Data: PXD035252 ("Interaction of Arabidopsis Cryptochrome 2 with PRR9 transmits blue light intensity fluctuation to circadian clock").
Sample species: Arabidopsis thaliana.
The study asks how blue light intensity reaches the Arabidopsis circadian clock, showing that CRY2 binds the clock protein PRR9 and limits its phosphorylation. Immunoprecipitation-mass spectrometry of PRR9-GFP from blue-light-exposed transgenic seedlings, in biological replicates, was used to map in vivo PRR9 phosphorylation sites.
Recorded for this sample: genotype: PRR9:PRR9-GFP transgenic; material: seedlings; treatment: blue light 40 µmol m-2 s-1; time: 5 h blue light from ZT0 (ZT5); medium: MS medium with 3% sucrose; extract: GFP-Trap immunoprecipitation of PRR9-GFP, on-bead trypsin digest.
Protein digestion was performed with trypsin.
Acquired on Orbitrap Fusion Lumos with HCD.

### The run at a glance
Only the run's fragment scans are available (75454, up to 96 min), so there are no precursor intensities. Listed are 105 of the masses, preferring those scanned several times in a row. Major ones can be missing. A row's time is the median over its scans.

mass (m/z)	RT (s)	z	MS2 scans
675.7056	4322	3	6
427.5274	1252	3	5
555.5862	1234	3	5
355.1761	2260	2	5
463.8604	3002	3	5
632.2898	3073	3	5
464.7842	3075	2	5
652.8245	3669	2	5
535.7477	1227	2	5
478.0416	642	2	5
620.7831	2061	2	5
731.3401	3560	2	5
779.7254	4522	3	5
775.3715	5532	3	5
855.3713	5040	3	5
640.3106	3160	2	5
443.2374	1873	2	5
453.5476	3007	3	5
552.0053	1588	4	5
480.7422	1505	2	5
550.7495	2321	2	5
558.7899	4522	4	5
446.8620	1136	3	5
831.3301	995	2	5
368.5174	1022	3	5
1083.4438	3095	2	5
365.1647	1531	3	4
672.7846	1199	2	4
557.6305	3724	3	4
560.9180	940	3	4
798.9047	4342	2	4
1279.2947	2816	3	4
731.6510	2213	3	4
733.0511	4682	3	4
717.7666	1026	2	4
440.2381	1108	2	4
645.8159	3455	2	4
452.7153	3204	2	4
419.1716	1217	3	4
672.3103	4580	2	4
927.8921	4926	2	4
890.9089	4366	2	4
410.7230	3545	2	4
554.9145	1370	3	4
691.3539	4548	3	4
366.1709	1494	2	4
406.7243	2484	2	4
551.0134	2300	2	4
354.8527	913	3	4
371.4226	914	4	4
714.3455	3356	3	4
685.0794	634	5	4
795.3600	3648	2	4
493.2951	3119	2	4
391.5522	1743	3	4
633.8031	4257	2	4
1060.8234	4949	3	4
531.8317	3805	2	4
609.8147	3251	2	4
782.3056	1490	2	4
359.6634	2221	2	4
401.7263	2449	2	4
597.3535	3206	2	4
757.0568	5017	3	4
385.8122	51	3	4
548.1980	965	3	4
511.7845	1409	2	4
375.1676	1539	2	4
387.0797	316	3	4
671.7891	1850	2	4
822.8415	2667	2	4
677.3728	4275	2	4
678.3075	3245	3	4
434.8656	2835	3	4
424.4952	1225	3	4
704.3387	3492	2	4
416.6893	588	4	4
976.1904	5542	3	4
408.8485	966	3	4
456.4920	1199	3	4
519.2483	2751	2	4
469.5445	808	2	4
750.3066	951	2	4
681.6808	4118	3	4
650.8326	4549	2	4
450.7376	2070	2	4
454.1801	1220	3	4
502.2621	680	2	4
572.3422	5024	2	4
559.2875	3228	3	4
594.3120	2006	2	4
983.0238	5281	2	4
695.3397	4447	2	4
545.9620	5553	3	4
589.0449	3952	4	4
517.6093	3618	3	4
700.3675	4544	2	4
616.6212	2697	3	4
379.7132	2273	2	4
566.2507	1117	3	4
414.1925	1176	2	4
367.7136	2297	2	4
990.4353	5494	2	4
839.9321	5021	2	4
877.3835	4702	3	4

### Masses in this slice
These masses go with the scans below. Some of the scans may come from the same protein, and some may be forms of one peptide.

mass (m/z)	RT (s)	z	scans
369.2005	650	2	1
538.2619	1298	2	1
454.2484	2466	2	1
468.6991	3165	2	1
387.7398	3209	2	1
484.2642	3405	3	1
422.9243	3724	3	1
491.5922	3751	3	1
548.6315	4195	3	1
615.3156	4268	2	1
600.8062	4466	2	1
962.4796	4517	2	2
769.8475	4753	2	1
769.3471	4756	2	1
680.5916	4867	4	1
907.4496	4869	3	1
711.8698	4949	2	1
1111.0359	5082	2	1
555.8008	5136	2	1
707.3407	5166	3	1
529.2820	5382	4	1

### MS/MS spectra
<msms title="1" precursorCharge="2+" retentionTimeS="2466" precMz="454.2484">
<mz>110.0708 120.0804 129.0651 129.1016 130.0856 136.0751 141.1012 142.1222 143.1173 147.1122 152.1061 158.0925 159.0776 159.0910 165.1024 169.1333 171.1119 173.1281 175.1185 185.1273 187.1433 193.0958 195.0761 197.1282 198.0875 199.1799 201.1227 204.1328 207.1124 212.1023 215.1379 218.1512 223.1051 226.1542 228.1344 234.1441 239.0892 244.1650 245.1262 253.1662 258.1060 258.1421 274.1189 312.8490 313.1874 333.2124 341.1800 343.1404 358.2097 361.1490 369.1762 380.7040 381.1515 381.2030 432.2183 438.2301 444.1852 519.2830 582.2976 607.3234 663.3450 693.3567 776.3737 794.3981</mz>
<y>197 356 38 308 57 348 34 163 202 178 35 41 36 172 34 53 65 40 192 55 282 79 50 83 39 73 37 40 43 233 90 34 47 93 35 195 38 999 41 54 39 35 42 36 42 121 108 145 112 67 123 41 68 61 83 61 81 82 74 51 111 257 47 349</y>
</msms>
Ranking:
1) ITSSWVSK [99%]
Peak labels: y1-H2O (129.1016), y1-NH3 (130.0856), y1 (147.1122), imm(W) (159.0910), a2 (187.1433), b2-H2O (197.1282), b2 (215.1379), y2 (234.1441), y3 (333.2124), int. SSW-H2O (343.1404), int. SSW (361.1490), y6 (693.3567), y7 (794.3981)

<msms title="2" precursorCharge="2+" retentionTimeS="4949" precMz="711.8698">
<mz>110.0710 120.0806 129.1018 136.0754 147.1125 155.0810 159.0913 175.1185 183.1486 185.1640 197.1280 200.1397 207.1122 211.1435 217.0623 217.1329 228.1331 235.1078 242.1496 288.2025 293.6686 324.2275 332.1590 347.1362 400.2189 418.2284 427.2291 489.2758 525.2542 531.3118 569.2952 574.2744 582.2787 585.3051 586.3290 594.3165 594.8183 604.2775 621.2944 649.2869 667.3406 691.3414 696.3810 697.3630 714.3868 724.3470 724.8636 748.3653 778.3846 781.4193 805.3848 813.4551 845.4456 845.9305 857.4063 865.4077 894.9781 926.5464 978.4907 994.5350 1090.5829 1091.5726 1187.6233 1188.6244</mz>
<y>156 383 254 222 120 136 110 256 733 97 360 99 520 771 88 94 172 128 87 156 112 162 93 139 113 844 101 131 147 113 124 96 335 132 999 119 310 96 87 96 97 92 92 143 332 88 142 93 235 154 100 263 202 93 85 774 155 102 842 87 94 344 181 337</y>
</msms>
Ranking:
1) SFPLLSSC[Carbamidomethyl]LPSSK [99%]
Peak labels: imm(F) (120.0806), y1-H2O (129.1018), y1 (147.1125), a2 (207.1122), b2 (235.1078), int. PLL (324.2275), b3 (332.1590), y4-H2O (400.2189), y4 (418.2284), b4-H2O (427.2291), y5 (531.3118), y11++ (594.8183), y6 (691.3414), b7-H2O (714.3868), y8 (865.4077), y9 (978.4907), y10 (1091.5726), y11 (1188.6244)

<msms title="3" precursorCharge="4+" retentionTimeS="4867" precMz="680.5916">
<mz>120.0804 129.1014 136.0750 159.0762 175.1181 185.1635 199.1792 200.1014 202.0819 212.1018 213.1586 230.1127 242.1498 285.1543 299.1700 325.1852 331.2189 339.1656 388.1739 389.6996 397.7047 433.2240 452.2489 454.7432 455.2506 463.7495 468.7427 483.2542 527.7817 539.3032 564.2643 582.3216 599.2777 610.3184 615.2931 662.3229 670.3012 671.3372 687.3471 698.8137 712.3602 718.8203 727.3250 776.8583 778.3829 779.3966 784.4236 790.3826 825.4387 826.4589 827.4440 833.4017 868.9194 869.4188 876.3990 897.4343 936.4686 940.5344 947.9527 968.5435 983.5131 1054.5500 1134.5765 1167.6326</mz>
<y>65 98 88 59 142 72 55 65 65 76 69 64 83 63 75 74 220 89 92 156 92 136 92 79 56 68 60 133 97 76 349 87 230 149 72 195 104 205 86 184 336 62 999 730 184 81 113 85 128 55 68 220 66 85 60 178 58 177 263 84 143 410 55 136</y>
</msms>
Ranking:
1) KGSDPNLLTGAIVGGPDAYDNFADRR [99%]
Peak labels: imm(F) (120.0804), imm(Y) (136.0750), int. TG (159.0762), y1 (175.1181), int. IV-CO (185.1635), int. PN (212.1018), int. IV (213.1586), int. TGA (230.1127), int. GAI (242.1498), int. PNL (325.1852), y2 (331.2189), y6++ (389.6996), b9-H2O++ (454.7432), b9++ (463.7495), b10-H2O++ (483.2542), b11++ (527.7817), y9++ (564.2643), b6 (599.2777), y11++ (670.3012), y12++ (698.8137), b7 (712.3602), y13++ (727.3250), y14++ (776.8583), b8 (825.4387), y15++ (833.4017), y16++ (868.9194), y16++ isotope (869.4188), y7-NH3 (876.3990), y17++ (897.4343), y18++ (947.9527), b10 (983.5131), b11 (1054.5500), b12 (1167.6326)

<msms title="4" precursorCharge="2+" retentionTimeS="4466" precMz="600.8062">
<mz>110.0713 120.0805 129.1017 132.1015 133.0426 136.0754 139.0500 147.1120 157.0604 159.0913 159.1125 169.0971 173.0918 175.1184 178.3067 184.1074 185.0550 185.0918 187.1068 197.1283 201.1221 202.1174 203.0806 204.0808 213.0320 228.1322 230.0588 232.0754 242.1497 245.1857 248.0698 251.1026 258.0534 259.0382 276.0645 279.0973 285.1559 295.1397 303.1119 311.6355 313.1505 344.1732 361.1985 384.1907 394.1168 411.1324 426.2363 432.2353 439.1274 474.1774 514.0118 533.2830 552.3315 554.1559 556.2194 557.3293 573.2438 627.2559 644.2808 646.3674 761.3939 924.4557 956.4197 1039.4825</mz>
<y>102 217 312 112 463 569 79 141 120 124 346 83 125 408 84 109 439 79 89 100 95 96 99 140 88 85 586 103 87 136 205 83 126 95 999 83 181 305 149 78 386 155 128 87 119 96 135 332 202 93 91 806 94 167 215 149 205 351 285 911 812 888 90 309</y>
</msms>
Ranking:
1) C[Carbamidomethyl]AAGNVAPSQLL [99%]
Peak labels: y1 (132.1015), a1 (133.0426), a2 (204.0808), b2 (232.0754), y2 (245.1857), b3 (303.1119), b5 (474.1774), b6-NH3 (556.2194), y5 (557.3293), b6 (573.2438), b7-NH3 (627.2559), b7 (644.2808), b10 (956.4197)

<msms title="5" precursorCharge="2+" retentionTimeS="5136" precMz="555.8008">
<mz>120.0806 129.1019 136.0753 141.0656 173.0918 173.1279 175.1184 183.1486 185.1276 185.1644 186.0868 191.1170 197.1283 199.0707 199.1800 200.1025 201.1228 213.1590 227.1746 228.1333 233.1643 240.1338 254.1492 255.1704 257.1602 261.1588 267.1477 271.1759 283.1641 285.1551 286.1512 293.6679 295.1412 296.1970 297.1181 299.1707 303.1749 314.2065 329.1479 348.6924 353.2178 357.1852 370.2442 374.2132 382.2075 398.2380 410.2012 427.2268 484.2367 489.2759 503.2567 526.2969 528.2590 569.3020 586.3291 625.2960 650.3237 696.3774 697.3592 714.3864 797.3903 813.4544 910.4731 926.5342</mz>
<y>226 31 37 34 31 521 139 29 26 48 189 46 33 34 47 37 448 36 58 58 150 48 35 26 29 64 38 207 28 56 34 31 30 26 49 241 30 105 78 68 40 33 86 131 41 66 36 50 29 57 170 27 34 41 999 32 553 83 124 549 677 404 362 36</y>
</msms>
Ranking:
1) SLLFFEAQR [85%]
2) SILFFEAQR [10%]
The sequence fits with Ile and with Leu.
Peak labels under the best match: imm(F) (120.0806), a2 (173.1279), y1 (175.1184), int. LL-CO (199.1800), int. AQ (200.1025), b2 (201.1228), int. LL (227.1746), int. LF-CO (233.1643), int. LF (261.1588), int. FF-CO (267.1477), y2-NH3 (286.1512), int. FF (295.1412), b3-H2O (296.1970), y2 (303.1749), b3 (314.2065), y3-NH3 (357.1852), y3 (374.2132), y4 (503.2567), y5 (650.3237), y6 (797.3903), y7 (910.4731)

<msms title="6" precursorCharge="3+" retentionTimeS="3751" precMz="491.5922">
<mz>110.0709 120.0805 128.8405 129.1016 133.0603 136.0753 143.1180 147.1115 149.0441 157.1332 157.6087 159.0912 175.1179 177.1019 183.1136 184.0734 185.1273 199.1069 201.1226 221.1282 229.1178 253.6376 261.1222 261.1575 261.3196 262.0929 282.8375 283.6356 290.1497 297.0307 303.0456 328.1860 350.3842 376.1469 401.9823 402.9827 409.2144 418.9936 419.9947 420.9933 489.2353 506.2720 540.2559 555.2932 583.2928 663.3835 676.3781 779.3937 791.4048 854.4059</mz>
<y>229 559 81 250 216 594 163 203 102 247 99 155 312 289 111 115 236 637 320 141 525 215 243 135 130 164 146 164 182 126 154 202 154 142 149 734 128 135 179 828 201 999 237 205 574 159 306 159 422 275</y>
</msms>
Ranking:
1) SRGPNAVDGLPSFR [99%]
Peak labels: imm(F) (120.0805), y1 (175.1179), y4++ (253.6376), b6-NH3++ (283.6356), y3 (409.2144), y4 (506.2720), a6 (555.2932), b6 (583.2928), y6 (676.3781), b8-H2O (779.3937), y7 (791.4048), b9 (854.4059)

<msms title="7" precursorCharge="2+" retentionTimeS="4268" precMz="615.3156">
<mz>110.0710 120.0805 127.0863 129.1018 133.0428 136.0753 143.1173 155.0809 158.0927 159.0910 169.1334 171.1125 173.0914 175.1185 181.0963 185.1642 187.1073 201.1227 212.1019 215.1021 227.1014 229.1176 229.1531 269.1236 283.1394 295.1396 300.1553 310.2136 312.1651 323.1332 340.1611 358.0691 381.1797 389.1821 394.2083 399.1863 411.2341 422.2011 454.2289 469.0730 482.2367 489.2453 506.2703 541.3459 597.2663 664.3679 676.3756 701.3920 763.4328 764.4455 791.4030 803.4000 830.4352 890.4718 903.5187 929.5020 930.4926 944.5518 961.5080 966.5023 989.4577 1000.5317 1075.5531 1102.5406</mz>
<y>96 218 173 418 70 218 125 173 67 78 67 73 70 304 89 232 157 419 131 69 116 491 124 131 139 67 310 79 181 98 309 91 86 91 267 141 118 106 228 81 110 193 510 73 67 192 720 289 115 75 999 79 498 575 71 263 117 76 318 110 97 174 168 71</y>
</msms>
Compared with scan 6, this peptide measures about 243.14 Da lighter. Shared peaks include that scan's y1, y4, y6 and y7. Shifted by that mass: scan 6's b6 to 340.1611 (b4 here).
Ranking:
1) GPNAVDGLPSFR [99%]
Peak labels: imm(F) (120.0805), a2 (127.0863), int. AV-CO (143.1173), b2 (155.0809), y1-NH3 (158.0927), int. AV (171.1125), y1 (175.1185), int. VD-CO (187.1073), int. PN (212.1019), int. VD (215.1021), b3 (269.1236), int. PNA (283.1394), a4 (312.1651), b4-NH3 (323.1332), b4 (340.1611), b5-NH3 (422.2011), y4-NH3 (489.2453), y4 (506.2703), y6 (676.3756), y7 (791.4030), b9-H2O (803.4000), y8 (890.4718), y9 (961.5080), y10 (1075.5531)

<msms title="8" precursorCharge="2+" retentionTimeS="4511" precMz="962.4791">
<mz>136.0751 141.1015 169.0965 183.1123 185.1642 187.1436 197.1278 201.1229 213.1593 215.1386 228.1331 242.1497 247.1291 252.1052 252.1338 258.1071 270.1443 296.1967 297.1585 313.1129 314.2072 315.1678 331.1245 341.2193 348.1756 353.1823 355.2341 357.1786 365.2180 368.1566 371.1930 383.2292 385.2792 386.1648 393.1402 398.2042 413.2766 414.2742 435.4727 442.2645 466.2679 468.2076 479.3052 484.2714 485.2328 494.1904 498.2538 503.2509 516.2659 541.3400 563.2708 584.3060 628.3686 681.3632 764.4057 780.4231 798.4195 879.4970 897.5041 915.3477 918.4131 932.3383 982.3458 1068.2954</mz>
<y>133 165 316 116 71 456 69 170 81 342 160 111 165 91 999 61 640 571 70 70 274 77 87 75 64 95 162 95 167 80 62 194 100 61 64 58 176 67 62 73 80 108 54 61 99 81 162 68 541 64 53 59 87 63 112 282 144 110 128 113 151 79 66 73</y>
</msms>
Ranking:
1) VTIVQSSTVYNDTPATID [65%]
2) VTIVQSSTVYNDTPATLD [25%]
The sequence fits with Ile and with Leu.
Peak labels under the best match: imm(Y) (136.0751), b2-H2O (183.1123), b2 (201.1229), y2 (247.1291), int. TPA-H2O (252.1338), int. TPA (270.1443), b3-H2O (296.1967), int. VQS-H2O (297.1585), int. NDT-H2O (313.1129), b3 (314.2072), int. VQS (315.1678), int. NDT (331.1245), int. IVQ (341.2193), y3 (348.1756), int. TPAT (371.1930), int. PATI (383.2292), a4 (385.2792), int. YND (393.1402), b4 (413.2766), int. TIVQ (442.2645), int. YNDT (494.1904), y5-H2O (498.2538), y5 (516.2659), b5 (541.3400), b6 (628.3686), b9-H2O (897.5041)

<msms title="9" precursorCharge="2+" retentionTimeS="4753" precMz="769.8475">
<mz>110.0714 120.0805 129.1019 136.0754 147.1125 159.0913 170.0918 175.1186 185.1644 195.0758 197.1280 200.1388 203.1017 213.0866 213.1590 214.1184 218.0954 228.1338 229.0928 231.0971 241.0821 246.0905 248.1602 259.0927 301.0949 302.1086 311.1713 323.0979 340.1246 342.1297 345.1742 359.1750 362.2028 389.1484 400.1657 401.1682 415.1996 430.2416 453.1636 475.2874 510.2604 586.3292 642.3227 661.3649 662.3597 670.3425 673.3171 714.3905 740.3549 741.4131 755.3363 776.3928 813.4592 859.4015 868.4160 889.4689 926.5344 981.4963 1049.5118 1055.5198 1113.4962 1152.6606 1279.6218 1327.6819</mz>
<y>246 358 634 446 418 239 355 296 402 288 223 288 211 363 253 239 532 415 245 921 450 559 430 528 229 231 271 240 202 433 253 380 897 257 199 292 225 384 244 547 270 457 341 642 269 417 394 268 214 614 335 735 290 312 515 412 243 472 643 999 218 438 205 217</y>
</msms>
Ranking:
1) EETEC[Carbamidomethyl]LDWLNTK at M+1 [99%]
Peak labels: y1-H2O (129.1019), y1 (147.1125), imm(W) (159.0913), a2 (231.0971), b2-H2O (241.0821), y2 (248.1602), b2 (259.0927), b3-H2O (342.1297), y3-NH3 (345.1742), y3 (362.2028), int. C[Carbamidomethyl]LD (389.1484), int. LDW (415.1996), y4 (475.2874), y5 (661.3649), y6 (776.3928), y7 (889.4689), y8 (1049.5118)

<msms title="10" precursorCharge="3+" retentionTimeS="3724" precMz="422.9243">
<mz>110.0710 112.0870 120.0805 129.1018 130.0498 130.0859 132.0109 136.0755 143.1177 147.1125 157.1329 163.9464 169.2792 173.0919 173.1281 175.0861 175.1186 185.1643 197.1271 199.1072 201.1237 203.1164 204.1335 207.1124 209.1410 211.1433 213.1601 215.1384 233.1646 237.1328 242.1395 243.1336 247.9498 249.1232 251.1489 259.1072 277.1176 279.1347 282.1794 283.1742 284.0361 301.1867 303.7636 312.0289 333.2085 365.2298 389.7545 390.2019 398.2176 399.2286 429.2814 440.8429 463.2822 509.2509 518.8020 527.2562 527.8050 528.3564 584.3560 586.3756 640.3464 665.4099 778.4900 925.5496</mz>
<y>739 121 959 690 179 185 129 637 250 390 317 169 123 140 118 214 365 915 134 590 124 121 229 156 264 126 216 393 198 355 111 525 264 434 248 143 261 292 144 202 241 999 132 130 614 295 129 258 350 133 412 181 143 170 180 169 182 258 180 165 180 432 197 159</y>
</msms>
Ranking:
1) VLEFLHVKPGK [99%]
Peak labels: imm(H) (110.0710), imm(F) (120.0805), y1-H2O (129.1018), y1-NH3 (130.0859), y1 (147.1125), a2 (185.1643), y2 (204.1335), int. HV-CO (209.1410), b2 (213.1601), int. LE-CO (215.1384), int. HV (237.1328), int. LE (243.1336), int. EF-CO (249.1232), int. LH (251.1489), int. EF-H2O (259.1072), int. EF (277.1176), y3-H2O (283.1742), y3 (301.1867), y6++ (333.2085), int. HVK (365.2298), y7++ (389.7545), int. LEF (390.2019), int. FLH (398.2176), y4 (429.2814), y8++ (463.2822), y9-H2O++ (518.8020), y9++ (527.8050), y5 (528.3564), y10++ (584.3560), y6 (665.4099), y7 (778.4900), y8 (925.5496)

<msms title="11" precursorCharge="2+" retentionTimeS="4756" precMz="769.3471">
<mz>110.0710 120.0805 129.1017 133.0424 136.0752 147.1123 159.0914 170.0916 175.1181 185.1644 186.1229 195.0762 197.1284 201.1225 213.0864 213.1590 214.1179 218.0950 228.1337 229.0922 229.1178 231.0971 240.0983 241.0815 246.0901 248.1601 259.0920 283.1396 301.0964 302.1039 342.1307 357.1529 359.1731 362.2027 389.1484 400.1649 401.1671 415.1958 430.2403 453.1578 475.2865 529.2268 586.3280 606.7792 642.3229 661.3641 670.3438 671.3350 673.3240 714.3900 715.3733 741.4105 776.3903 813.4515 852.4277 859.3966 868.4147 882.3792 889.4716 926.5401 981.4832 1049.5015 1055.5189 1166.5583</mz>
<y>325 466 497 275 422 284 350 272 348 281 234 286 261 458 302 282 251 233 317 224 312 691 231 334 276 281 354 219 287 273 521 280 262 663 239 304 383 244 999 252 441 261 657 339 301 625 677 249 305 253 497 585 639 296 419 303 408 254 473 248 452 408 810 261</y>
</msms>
Ranking:
1) EETEC[Carbamidomethyl]LDWLNTK [99%]
Peak labels: y1-H2O (129.1017), imm(C(cam)) (133.0424), y1 (147.1123), imm(W) (159.0914), a2 (231.0971), b2-H2O (241.0815), y2 (248.1601), b2 (259.0920), b3-H2O (342.1307), y3 (362.2027), int. C[Carbamidomethyl]LD (389.1484), int. LDW (415.1958), y4 (475.2865), y5 (661.3641), y6 (776.3903), y7 (889.4716), y8 (1049.5015)

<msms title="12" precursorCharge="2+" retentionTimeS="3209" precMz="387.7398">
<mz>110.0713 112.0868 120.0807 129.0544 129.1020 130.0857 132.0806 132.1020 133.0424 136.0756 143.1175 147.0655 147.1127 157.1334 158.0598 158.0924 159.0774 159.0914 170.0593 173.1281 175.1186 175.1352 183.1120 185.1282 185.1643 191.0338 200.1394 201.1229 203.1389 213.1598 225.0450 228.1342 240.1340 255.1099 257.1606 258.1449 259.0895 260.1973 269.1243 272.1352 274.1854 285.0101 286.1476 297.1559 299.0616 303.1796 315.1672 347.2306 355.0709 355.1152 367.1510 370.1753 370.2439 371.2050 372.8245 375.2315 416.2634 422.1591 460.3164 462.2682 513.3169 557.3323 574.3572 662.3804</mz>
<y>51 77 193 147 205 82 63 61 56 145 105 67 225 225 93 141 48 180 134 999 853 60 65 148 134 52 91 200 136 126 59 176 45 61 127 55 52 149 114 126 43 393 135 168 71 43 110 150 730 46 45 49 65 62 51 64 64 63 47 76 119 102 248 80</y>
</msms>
Ranking:
1) SLNLSIK [90%]
Peak labels: y1-H2O (129.1020), y1-NH3 (130.0857), y1 (147.1127), a2 (173.1281), b2-H2O (183.1120), b2 (201.1229), y2 (260.1973), b3-H2O (297.1559), b3 (315.1672), y3 (347.2306), y4 (460.3164), y5-NH3 (557.3323), y5 (574.3572)

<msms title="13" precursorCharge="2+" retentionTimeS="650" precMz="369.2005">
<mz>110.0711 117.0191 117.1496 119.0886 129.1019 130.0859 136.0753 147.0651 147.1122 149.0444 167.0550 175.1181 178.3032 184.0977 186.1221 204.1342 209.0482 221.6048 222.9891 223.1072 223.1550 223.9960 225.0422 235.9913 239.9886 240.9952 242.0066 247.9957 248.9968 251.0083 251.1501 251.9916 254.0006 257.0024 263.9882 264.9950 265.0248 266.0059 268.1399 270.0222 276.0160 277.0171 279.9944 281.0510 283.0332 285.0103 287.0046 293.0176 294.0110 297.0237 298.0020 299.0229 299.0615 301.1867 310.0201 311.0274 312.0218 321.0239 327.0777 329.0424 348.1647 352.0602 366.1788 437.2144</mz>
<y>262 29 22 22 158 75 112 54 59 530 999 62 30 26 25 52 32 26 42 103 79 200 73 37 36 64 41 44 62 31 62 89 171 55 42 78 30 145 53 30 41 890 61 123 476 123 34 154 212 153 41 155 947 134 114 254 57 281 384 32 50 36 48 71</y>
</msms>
Ranking:
1) HLDAPGK [90%]
Peak labels: imm(H) (110.0711), y1-H2O (129.1019), y1-NH3 (130.0859), y1 (147.1122), y2-H2O (186.1221), y2 (204.1342), a2 (223.1550), b2 (251.1501), y3 (301.1867), b3-H2O (348.1647), b3 (366.1788), b4 (437.2144)

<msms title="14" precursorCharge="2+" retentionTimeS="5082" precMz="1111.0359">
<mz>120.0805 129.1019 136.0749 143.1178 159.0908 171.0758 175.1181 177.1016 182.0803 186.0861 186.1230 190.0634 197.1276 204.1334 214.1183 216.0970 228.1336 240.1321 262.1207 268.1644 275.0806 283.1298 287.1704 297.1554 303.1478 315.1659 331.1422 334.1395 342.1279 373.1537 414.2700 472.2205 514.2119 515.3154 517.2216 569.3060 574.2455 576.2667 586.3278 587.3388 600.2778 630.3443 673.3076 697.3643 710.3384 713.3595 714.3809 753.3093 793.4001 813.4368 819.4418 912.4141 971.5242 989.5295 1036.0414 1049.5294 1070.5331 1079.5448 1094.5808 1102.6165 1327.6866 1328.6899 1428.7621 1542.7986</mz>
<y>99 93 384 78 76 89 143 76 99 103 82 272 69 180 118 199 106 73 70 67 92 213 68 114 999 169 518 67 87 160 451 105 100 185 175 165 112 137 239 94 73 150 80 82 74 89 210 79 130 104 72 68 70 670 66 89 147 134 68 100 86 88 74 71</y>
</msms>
Ranking:
1) [Carbamidomethyl]-C[Carbamidomethyl]IWGQGDGSTIPVYDTPIGK [75%]
Peak labels: y1-H2O (129.1019), imm(Y) (136.0749), imm(W) (159.0908), int. GQ (186.0861), y2-H2O (186.1230), a1 (190.0634), int. PV (197.1276), y2 (204.1334), int. PIG (268.1644), a2 (303.1478), b2 (331.1422), y4 (414.2700), y5 (515.3154), b3 (517.2216), b4 (574.2455), int. PVYDT (576.2667), y6 (630.3443), y7 (793.4001), y9-H2O (971.5242), y9 (989.5295), y10 (1102.6165)

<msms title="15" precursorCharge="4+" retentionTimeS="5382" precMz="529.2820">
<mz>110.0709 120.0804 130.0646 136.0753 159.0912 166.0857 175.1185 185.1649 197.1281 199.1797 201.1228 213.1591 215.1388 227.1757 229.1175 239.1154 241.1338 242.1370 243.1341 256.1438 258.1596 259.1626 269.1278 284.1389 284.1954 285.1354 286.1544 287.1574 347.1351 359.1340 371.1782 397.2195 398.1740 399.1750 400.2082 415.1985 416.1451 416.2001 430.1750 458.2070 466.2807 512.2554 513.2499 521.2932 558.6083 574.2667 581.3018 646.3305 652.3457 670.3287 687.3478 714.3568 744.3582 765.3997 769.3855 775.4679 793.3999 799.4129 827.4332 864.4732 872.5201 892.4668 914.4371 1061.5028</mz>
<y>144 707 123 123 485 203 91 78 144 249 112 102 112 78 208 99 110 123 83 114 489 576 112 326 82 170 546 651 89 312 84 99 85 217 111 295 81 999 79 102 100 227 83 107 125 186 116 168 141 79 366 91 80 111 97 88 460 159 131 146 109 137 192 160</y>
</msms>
Ranking:
1) LLLTHAYQLFDFADKYR [99%]
Peak labels: imm(H) (110.0709), imm(F) (120.0804), imm(Y) (136.0753), y1 (175.1185), a2 (199.1797), b2 (227.1757), y6++ (400.2082), y3 (466.2807), y13+++ (558.6083), y4 (581.3018), y5 (652.3457), y6 (799.4129), y7 (914.4371), y8 (1061.5028)

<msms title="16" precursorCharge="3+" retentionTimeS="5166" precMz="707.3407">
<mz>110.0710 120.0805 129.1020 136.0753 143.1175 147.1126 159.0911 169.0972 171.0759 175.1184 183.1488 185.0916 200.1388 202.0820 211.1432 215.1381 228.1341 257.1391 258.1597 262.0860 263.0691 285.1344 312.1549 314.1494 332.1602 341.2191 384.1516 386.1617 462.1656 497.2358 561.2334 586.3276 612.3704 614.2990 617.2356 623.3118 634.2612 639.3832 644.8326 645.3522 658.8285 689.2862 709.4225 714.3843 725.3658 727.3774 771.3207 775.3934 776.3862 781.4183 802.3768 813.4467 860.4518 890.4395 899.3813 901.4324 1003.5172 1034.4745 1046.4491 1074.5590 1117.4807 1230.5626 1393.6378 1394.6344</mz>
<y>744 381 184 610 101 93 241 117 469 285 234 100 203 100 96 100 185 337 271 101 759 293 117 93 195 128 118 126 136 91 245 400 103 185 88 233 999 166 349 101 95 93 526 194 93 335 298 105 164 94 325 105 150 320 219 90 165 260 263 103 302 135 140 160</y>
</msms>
Ranking:
1) HFDTLLYLAFQHPSC[Carbamidomethyl]DR [99%]
Peak labels: imm(H) (110.0710), imm(F) (120.0805), imm(Y) (136.0753), y1 (175.1184), int. PS (185.0916), int. TL (215.1381), a2 (257.1391), b2 (285.1344), y6++ (386.1617), b5 (614.2990), y5-NH3 (617.2356), y5 (634.2612), b6 (727.3774), y6 (771.3207), b7 (890.4395), y7 (899.3813), b8 (1003.5172), y8 (1046.4491), b9 (1074.5590), y9 (1117.4807), y10 (1230.5626), y11 (1393.6378), y11 isotope (1394.6344)

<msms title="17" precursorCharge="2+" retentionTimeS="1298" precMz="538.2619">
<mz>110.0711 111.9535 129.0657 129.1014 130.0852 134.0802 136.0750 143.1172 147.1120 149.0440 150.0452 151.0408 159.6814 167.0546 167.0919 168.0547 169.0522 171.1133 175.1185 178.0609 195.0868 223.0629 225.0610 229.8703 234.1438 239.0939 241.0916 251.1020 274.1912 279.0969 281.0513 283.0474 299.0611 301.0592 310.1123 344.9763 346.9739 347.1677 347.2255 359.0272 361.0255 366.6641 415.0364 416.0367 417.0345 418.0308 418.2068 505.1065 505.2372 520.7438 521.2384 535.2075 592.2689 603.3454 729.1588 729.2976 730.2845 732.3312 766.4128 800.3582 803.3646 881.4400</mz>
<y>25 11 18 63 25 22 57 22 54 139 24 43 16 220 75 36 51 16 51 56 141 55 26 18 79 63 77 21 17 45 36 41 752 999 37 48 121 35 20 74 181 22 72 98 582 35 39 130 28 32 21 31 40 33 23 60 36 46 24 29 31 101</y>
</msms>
Ranking:
1) GHDYGQALSK [80%]
Peak labels: imm(H) (110.0711), y1-H2O (129.1014), y1-NH3 (130.0852), imm(Y) (136.0750), y1 (147.1120), a2 (167.0919), b2 (195.0868), y2 (234.1438), b3 (310.1123), y3 (347.2255), y6 (603.3454), b7 (729.2976), y7 (766.4128), y8 (881.4400)

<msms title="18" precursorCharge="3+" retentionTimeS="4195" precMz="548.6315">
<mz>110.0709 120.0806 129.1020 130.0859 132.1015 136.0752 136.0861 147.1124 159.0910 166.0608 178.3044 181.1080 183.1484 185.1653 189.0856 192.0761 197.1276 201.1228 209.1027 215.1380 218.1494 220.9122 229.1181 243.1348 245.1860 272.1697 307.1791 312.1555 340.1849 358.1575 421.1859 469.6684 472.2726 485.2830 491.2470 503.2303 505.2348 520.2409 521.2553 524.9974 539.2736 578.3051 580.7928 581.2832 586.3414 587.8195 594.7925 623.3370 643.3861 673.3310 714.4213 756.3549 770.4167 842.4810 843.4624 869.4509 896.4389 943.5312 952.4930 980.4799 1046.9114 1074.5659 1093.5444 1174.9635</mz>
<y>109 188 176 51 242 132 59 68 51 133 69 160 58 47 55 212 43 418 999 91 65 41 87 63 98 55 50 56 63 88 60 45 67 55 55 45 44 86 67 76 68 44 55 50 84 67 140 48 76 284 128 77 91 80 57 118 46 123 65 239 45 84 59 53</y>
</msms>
Ranking:
1) DIELVMTQAGVSKPR [99%]
Peak labels: a2 (201.1228), b2 (229.1181), y2 (272.1697), b3 (358.1575), y9++ (472.2726), y6 (643.3861), y7 (714.4213), y8 (842.4810), y9 (943.5312), y10 (1074.5659)

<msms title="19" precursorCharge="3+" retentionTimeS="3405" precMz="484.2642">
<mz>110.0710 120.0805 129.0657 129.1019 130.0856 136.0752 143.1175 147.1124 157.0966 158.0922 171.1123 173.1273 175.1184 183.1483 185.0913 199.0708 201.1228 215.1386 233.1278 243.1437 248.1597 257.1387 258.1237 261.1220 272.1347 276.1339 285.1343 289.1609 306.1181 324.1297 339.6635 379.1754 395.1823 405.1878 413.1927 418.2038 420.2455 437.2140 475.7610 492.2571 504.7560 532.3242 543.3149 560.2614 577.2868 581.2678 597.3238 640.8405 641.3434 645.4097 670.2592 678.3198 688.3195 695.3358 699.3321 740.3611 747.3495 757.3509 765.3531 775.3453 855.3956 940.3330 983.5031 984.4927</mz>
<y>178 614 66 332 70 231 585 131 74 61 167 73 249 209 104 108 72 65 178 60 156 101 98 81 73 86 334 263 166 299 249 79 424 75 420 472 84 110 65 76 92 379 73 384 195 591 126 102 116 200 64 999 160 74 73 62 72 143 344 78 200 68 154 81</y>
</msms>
Ranking:
1) GLSPIKDESYLTK [99%]
Peak labels: y1-H2O (129.1019), y1-NH3 (130.0856), imm(Y) (136.0752), a2 (143.1175), y1 (147.1124), b2 (171.1123), y2 (248.1597), y8++ (492.2571), y10++ (597.3238), y11++ (640.8405), y11++ isotope (641.3434), y8 (983.5031)
Probable second peptide in the scan: HFQFQSPYEGGR, 3+, precursor 484.89. Ions: y1 (175.1184), b2 (285.1343), y3 (289.1609), b3 (413.1927), y4 (418.2038), b4 (560.2614), y5 (581.2678), y6 (678.3198), b5 (688.3195), y7 (765.3531), b6 (775.3453)

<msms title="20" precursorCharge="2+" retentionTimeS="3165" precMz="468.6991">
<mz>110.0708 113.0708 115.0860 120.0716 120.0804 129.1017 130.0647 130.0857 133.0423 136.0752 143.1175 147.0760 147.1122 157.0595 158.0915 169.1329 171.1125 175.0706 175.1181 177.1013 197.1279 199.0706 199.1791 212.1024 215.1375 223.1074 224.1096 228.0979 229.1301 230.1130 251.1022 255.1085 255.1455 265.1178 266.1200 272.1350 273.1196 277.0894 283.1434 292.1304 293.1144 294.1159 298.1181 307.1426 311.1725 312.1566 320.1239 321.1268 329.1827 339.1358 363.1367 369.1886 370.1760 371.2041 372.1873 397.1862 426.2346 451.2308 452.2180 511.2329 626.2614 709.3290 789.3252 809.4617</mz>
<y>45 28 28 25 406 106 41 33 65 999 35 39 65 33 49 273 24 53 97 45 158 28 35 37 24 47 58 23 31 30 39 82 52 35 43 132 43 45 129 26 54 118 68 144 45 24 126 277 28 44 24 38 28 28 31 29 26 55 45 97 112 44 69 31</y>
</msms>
Ranking:
1) FYDGFC[Carbamidomethyl]K [95%]
Peak labels: imm(F) (120.0804), y1-H2O (129.1017), y1-NH3 (130.0857), imm(C(cam)) (133.0423), imm(Y) (136.0752), y1 (147.1122), a2 (283.1434), y2 (307.1426), int. DGF (320.1239), y4 (511.2329), y5 (626.2614), y6 (789.3252)

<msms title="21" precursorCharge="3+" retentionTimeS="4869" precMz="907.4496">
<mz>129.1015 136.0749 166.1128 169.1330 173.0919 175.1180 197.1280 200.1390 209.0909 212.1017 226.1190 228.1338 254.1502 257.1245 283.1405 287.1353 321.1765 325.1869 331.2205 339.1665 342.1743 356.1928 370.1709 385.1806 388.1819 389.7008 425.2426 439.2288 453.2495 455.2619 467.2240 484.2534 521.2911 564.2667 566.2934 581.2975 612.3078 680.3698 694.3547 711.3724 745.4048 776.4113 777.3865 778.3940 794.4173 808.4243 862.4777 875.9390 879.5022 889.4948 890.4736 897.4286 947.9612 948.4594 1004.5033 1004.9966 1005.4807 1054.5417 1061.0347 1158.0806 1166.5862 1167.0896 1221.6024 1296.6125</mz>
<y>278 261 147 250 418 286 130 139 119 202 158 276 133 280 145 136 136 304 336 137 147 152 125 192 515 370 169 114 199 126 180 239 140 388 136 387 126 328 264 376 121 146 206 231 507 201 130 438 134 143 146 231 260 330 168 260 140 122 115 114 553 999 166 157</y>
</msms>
Ranking:
1) KGSDPNLLTGAIVGGPDAYDNFADRR at M+1 [80%]
2) KGSDPN[Deamidated]LLTGAIVGGPDAYDNFADRR [10%]
Either deamidation, or the instrument picked a heavier isotope.
Peak labels under the best match: imm(Y) (136.0749), y2++ (166.1128), y1 (175.1180), int. GGP (212.1017), int. PNL (325.1869), y2 (331.2205), b4-H2O (370.1709), b4 (388.1819), y6++ (389.7008), b5-H2O (467.2240), y9++ (564.2667), b7-H2O (694.3547), y6 (778.3940), b8-NH3 (808.4243), y17++ (897.4286), y18++ (947.9612), y18++ isotope (948.4594), y19++ (1004.5033), y19++ isotope (1004.9966), b11 (1054.5417), y20++ (1061.0347), y22-NH3++ (1158.0806), y22++ (1166.5862), y22++ isotope (1167.0896)

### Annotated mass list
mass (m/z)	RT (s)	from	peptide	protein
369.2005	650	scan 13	HLDAPGK	RNC1
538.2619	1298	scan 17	GHDYGQALSK (uncertain)	At1g64390, if the peptide is right
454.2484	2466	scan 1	ITSSWVSK	At1g64390
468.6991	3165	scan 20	FYDGFC[Carbamidomethyl]K	TPS7
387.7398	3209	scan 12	SLNLSIK	At1g64390 (or a close relative)
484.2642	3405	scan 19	GLSPIKDESYLTK	UGT85A2
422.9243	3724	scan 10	VLEFLHVKPGK	Elongation factor P (EF-P) family protein (A0A654F590)
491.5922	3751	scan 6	SRGPNAVDGLPSFR	UGT85A2
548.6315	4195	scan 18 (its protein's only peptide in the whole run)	DIELVMTQAGVSKPR	At5g13850 (rests on one peptide)
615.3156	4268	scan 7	GPNAVDGLPSFR	UGT85A2
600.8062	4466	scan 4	C[Carbamidomethyl]AAGNVAPSQLL	At1g64390
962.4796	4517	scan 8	VTIVQSSTVYNDTPATID (I or L uncertain)	NIT1 (or a close relative)
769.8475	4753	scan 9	EETEC[Carbamidomethyl]LDWLNTK at M+1	UGT85A2
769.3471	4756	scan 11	EETEC[Carbamidomethyl]LDWLNTK	UGT85A2
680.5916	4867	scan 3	KGSDPNLLTGAIVGGPDAYDNFADRR	At1g64390
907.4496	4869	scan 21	KGSDPNLLTGAIVGGPDAYDNFADRR at M+1 (uncertain)	At1g64390
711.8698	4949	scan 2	SFPLLSSC[Carbamidomethyl]LPSSK	RNC1
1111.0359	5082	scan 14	[Carbamidomethyl]-C[Carbamidomethyl]IWGQGDGSTIPVYDTPIGK (uncertain)	NIT1 (or a close relative), if the peptide is right
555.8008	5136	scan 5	SLLFFEAQR	At1g64390 (or a close relative)
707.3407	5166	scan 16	HFDTLLYLAFQHPSC[Carbamidomethyl]DR	RNC1
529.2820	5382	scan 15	LLLTHAYQLFDFADKYR	At1g64390

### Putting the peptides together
- Scans 1, 3, 4, 5, 12, 15 and 21: 6 peptides of Endoglucanase 6 (At1g64390, Q42059). These scans cover residues 33-41, 197-213, 367-378, 440-465, 534-541 and 562-568 of its 620 residues. 2 of the peptides could also come from a close relative. Scan 17 may belong here too.
- Scans 2, 13 and 16: 3 peptides of Ribonuclease III domain-containing protein RNC1, chloroplastic (RNC1, Q9SZV0). These scans cover residues 116-128, 166-182 and 444-450 of its 537 residues.
- Scans 6, 7, 9, 11 and 19: 4 peptides of UDP-glycosyltransferase 85A2 (UGT85A2, Q9ZWJ3). These scans cover residues 54-67, 164-176 and 280-291 of its 481 residues.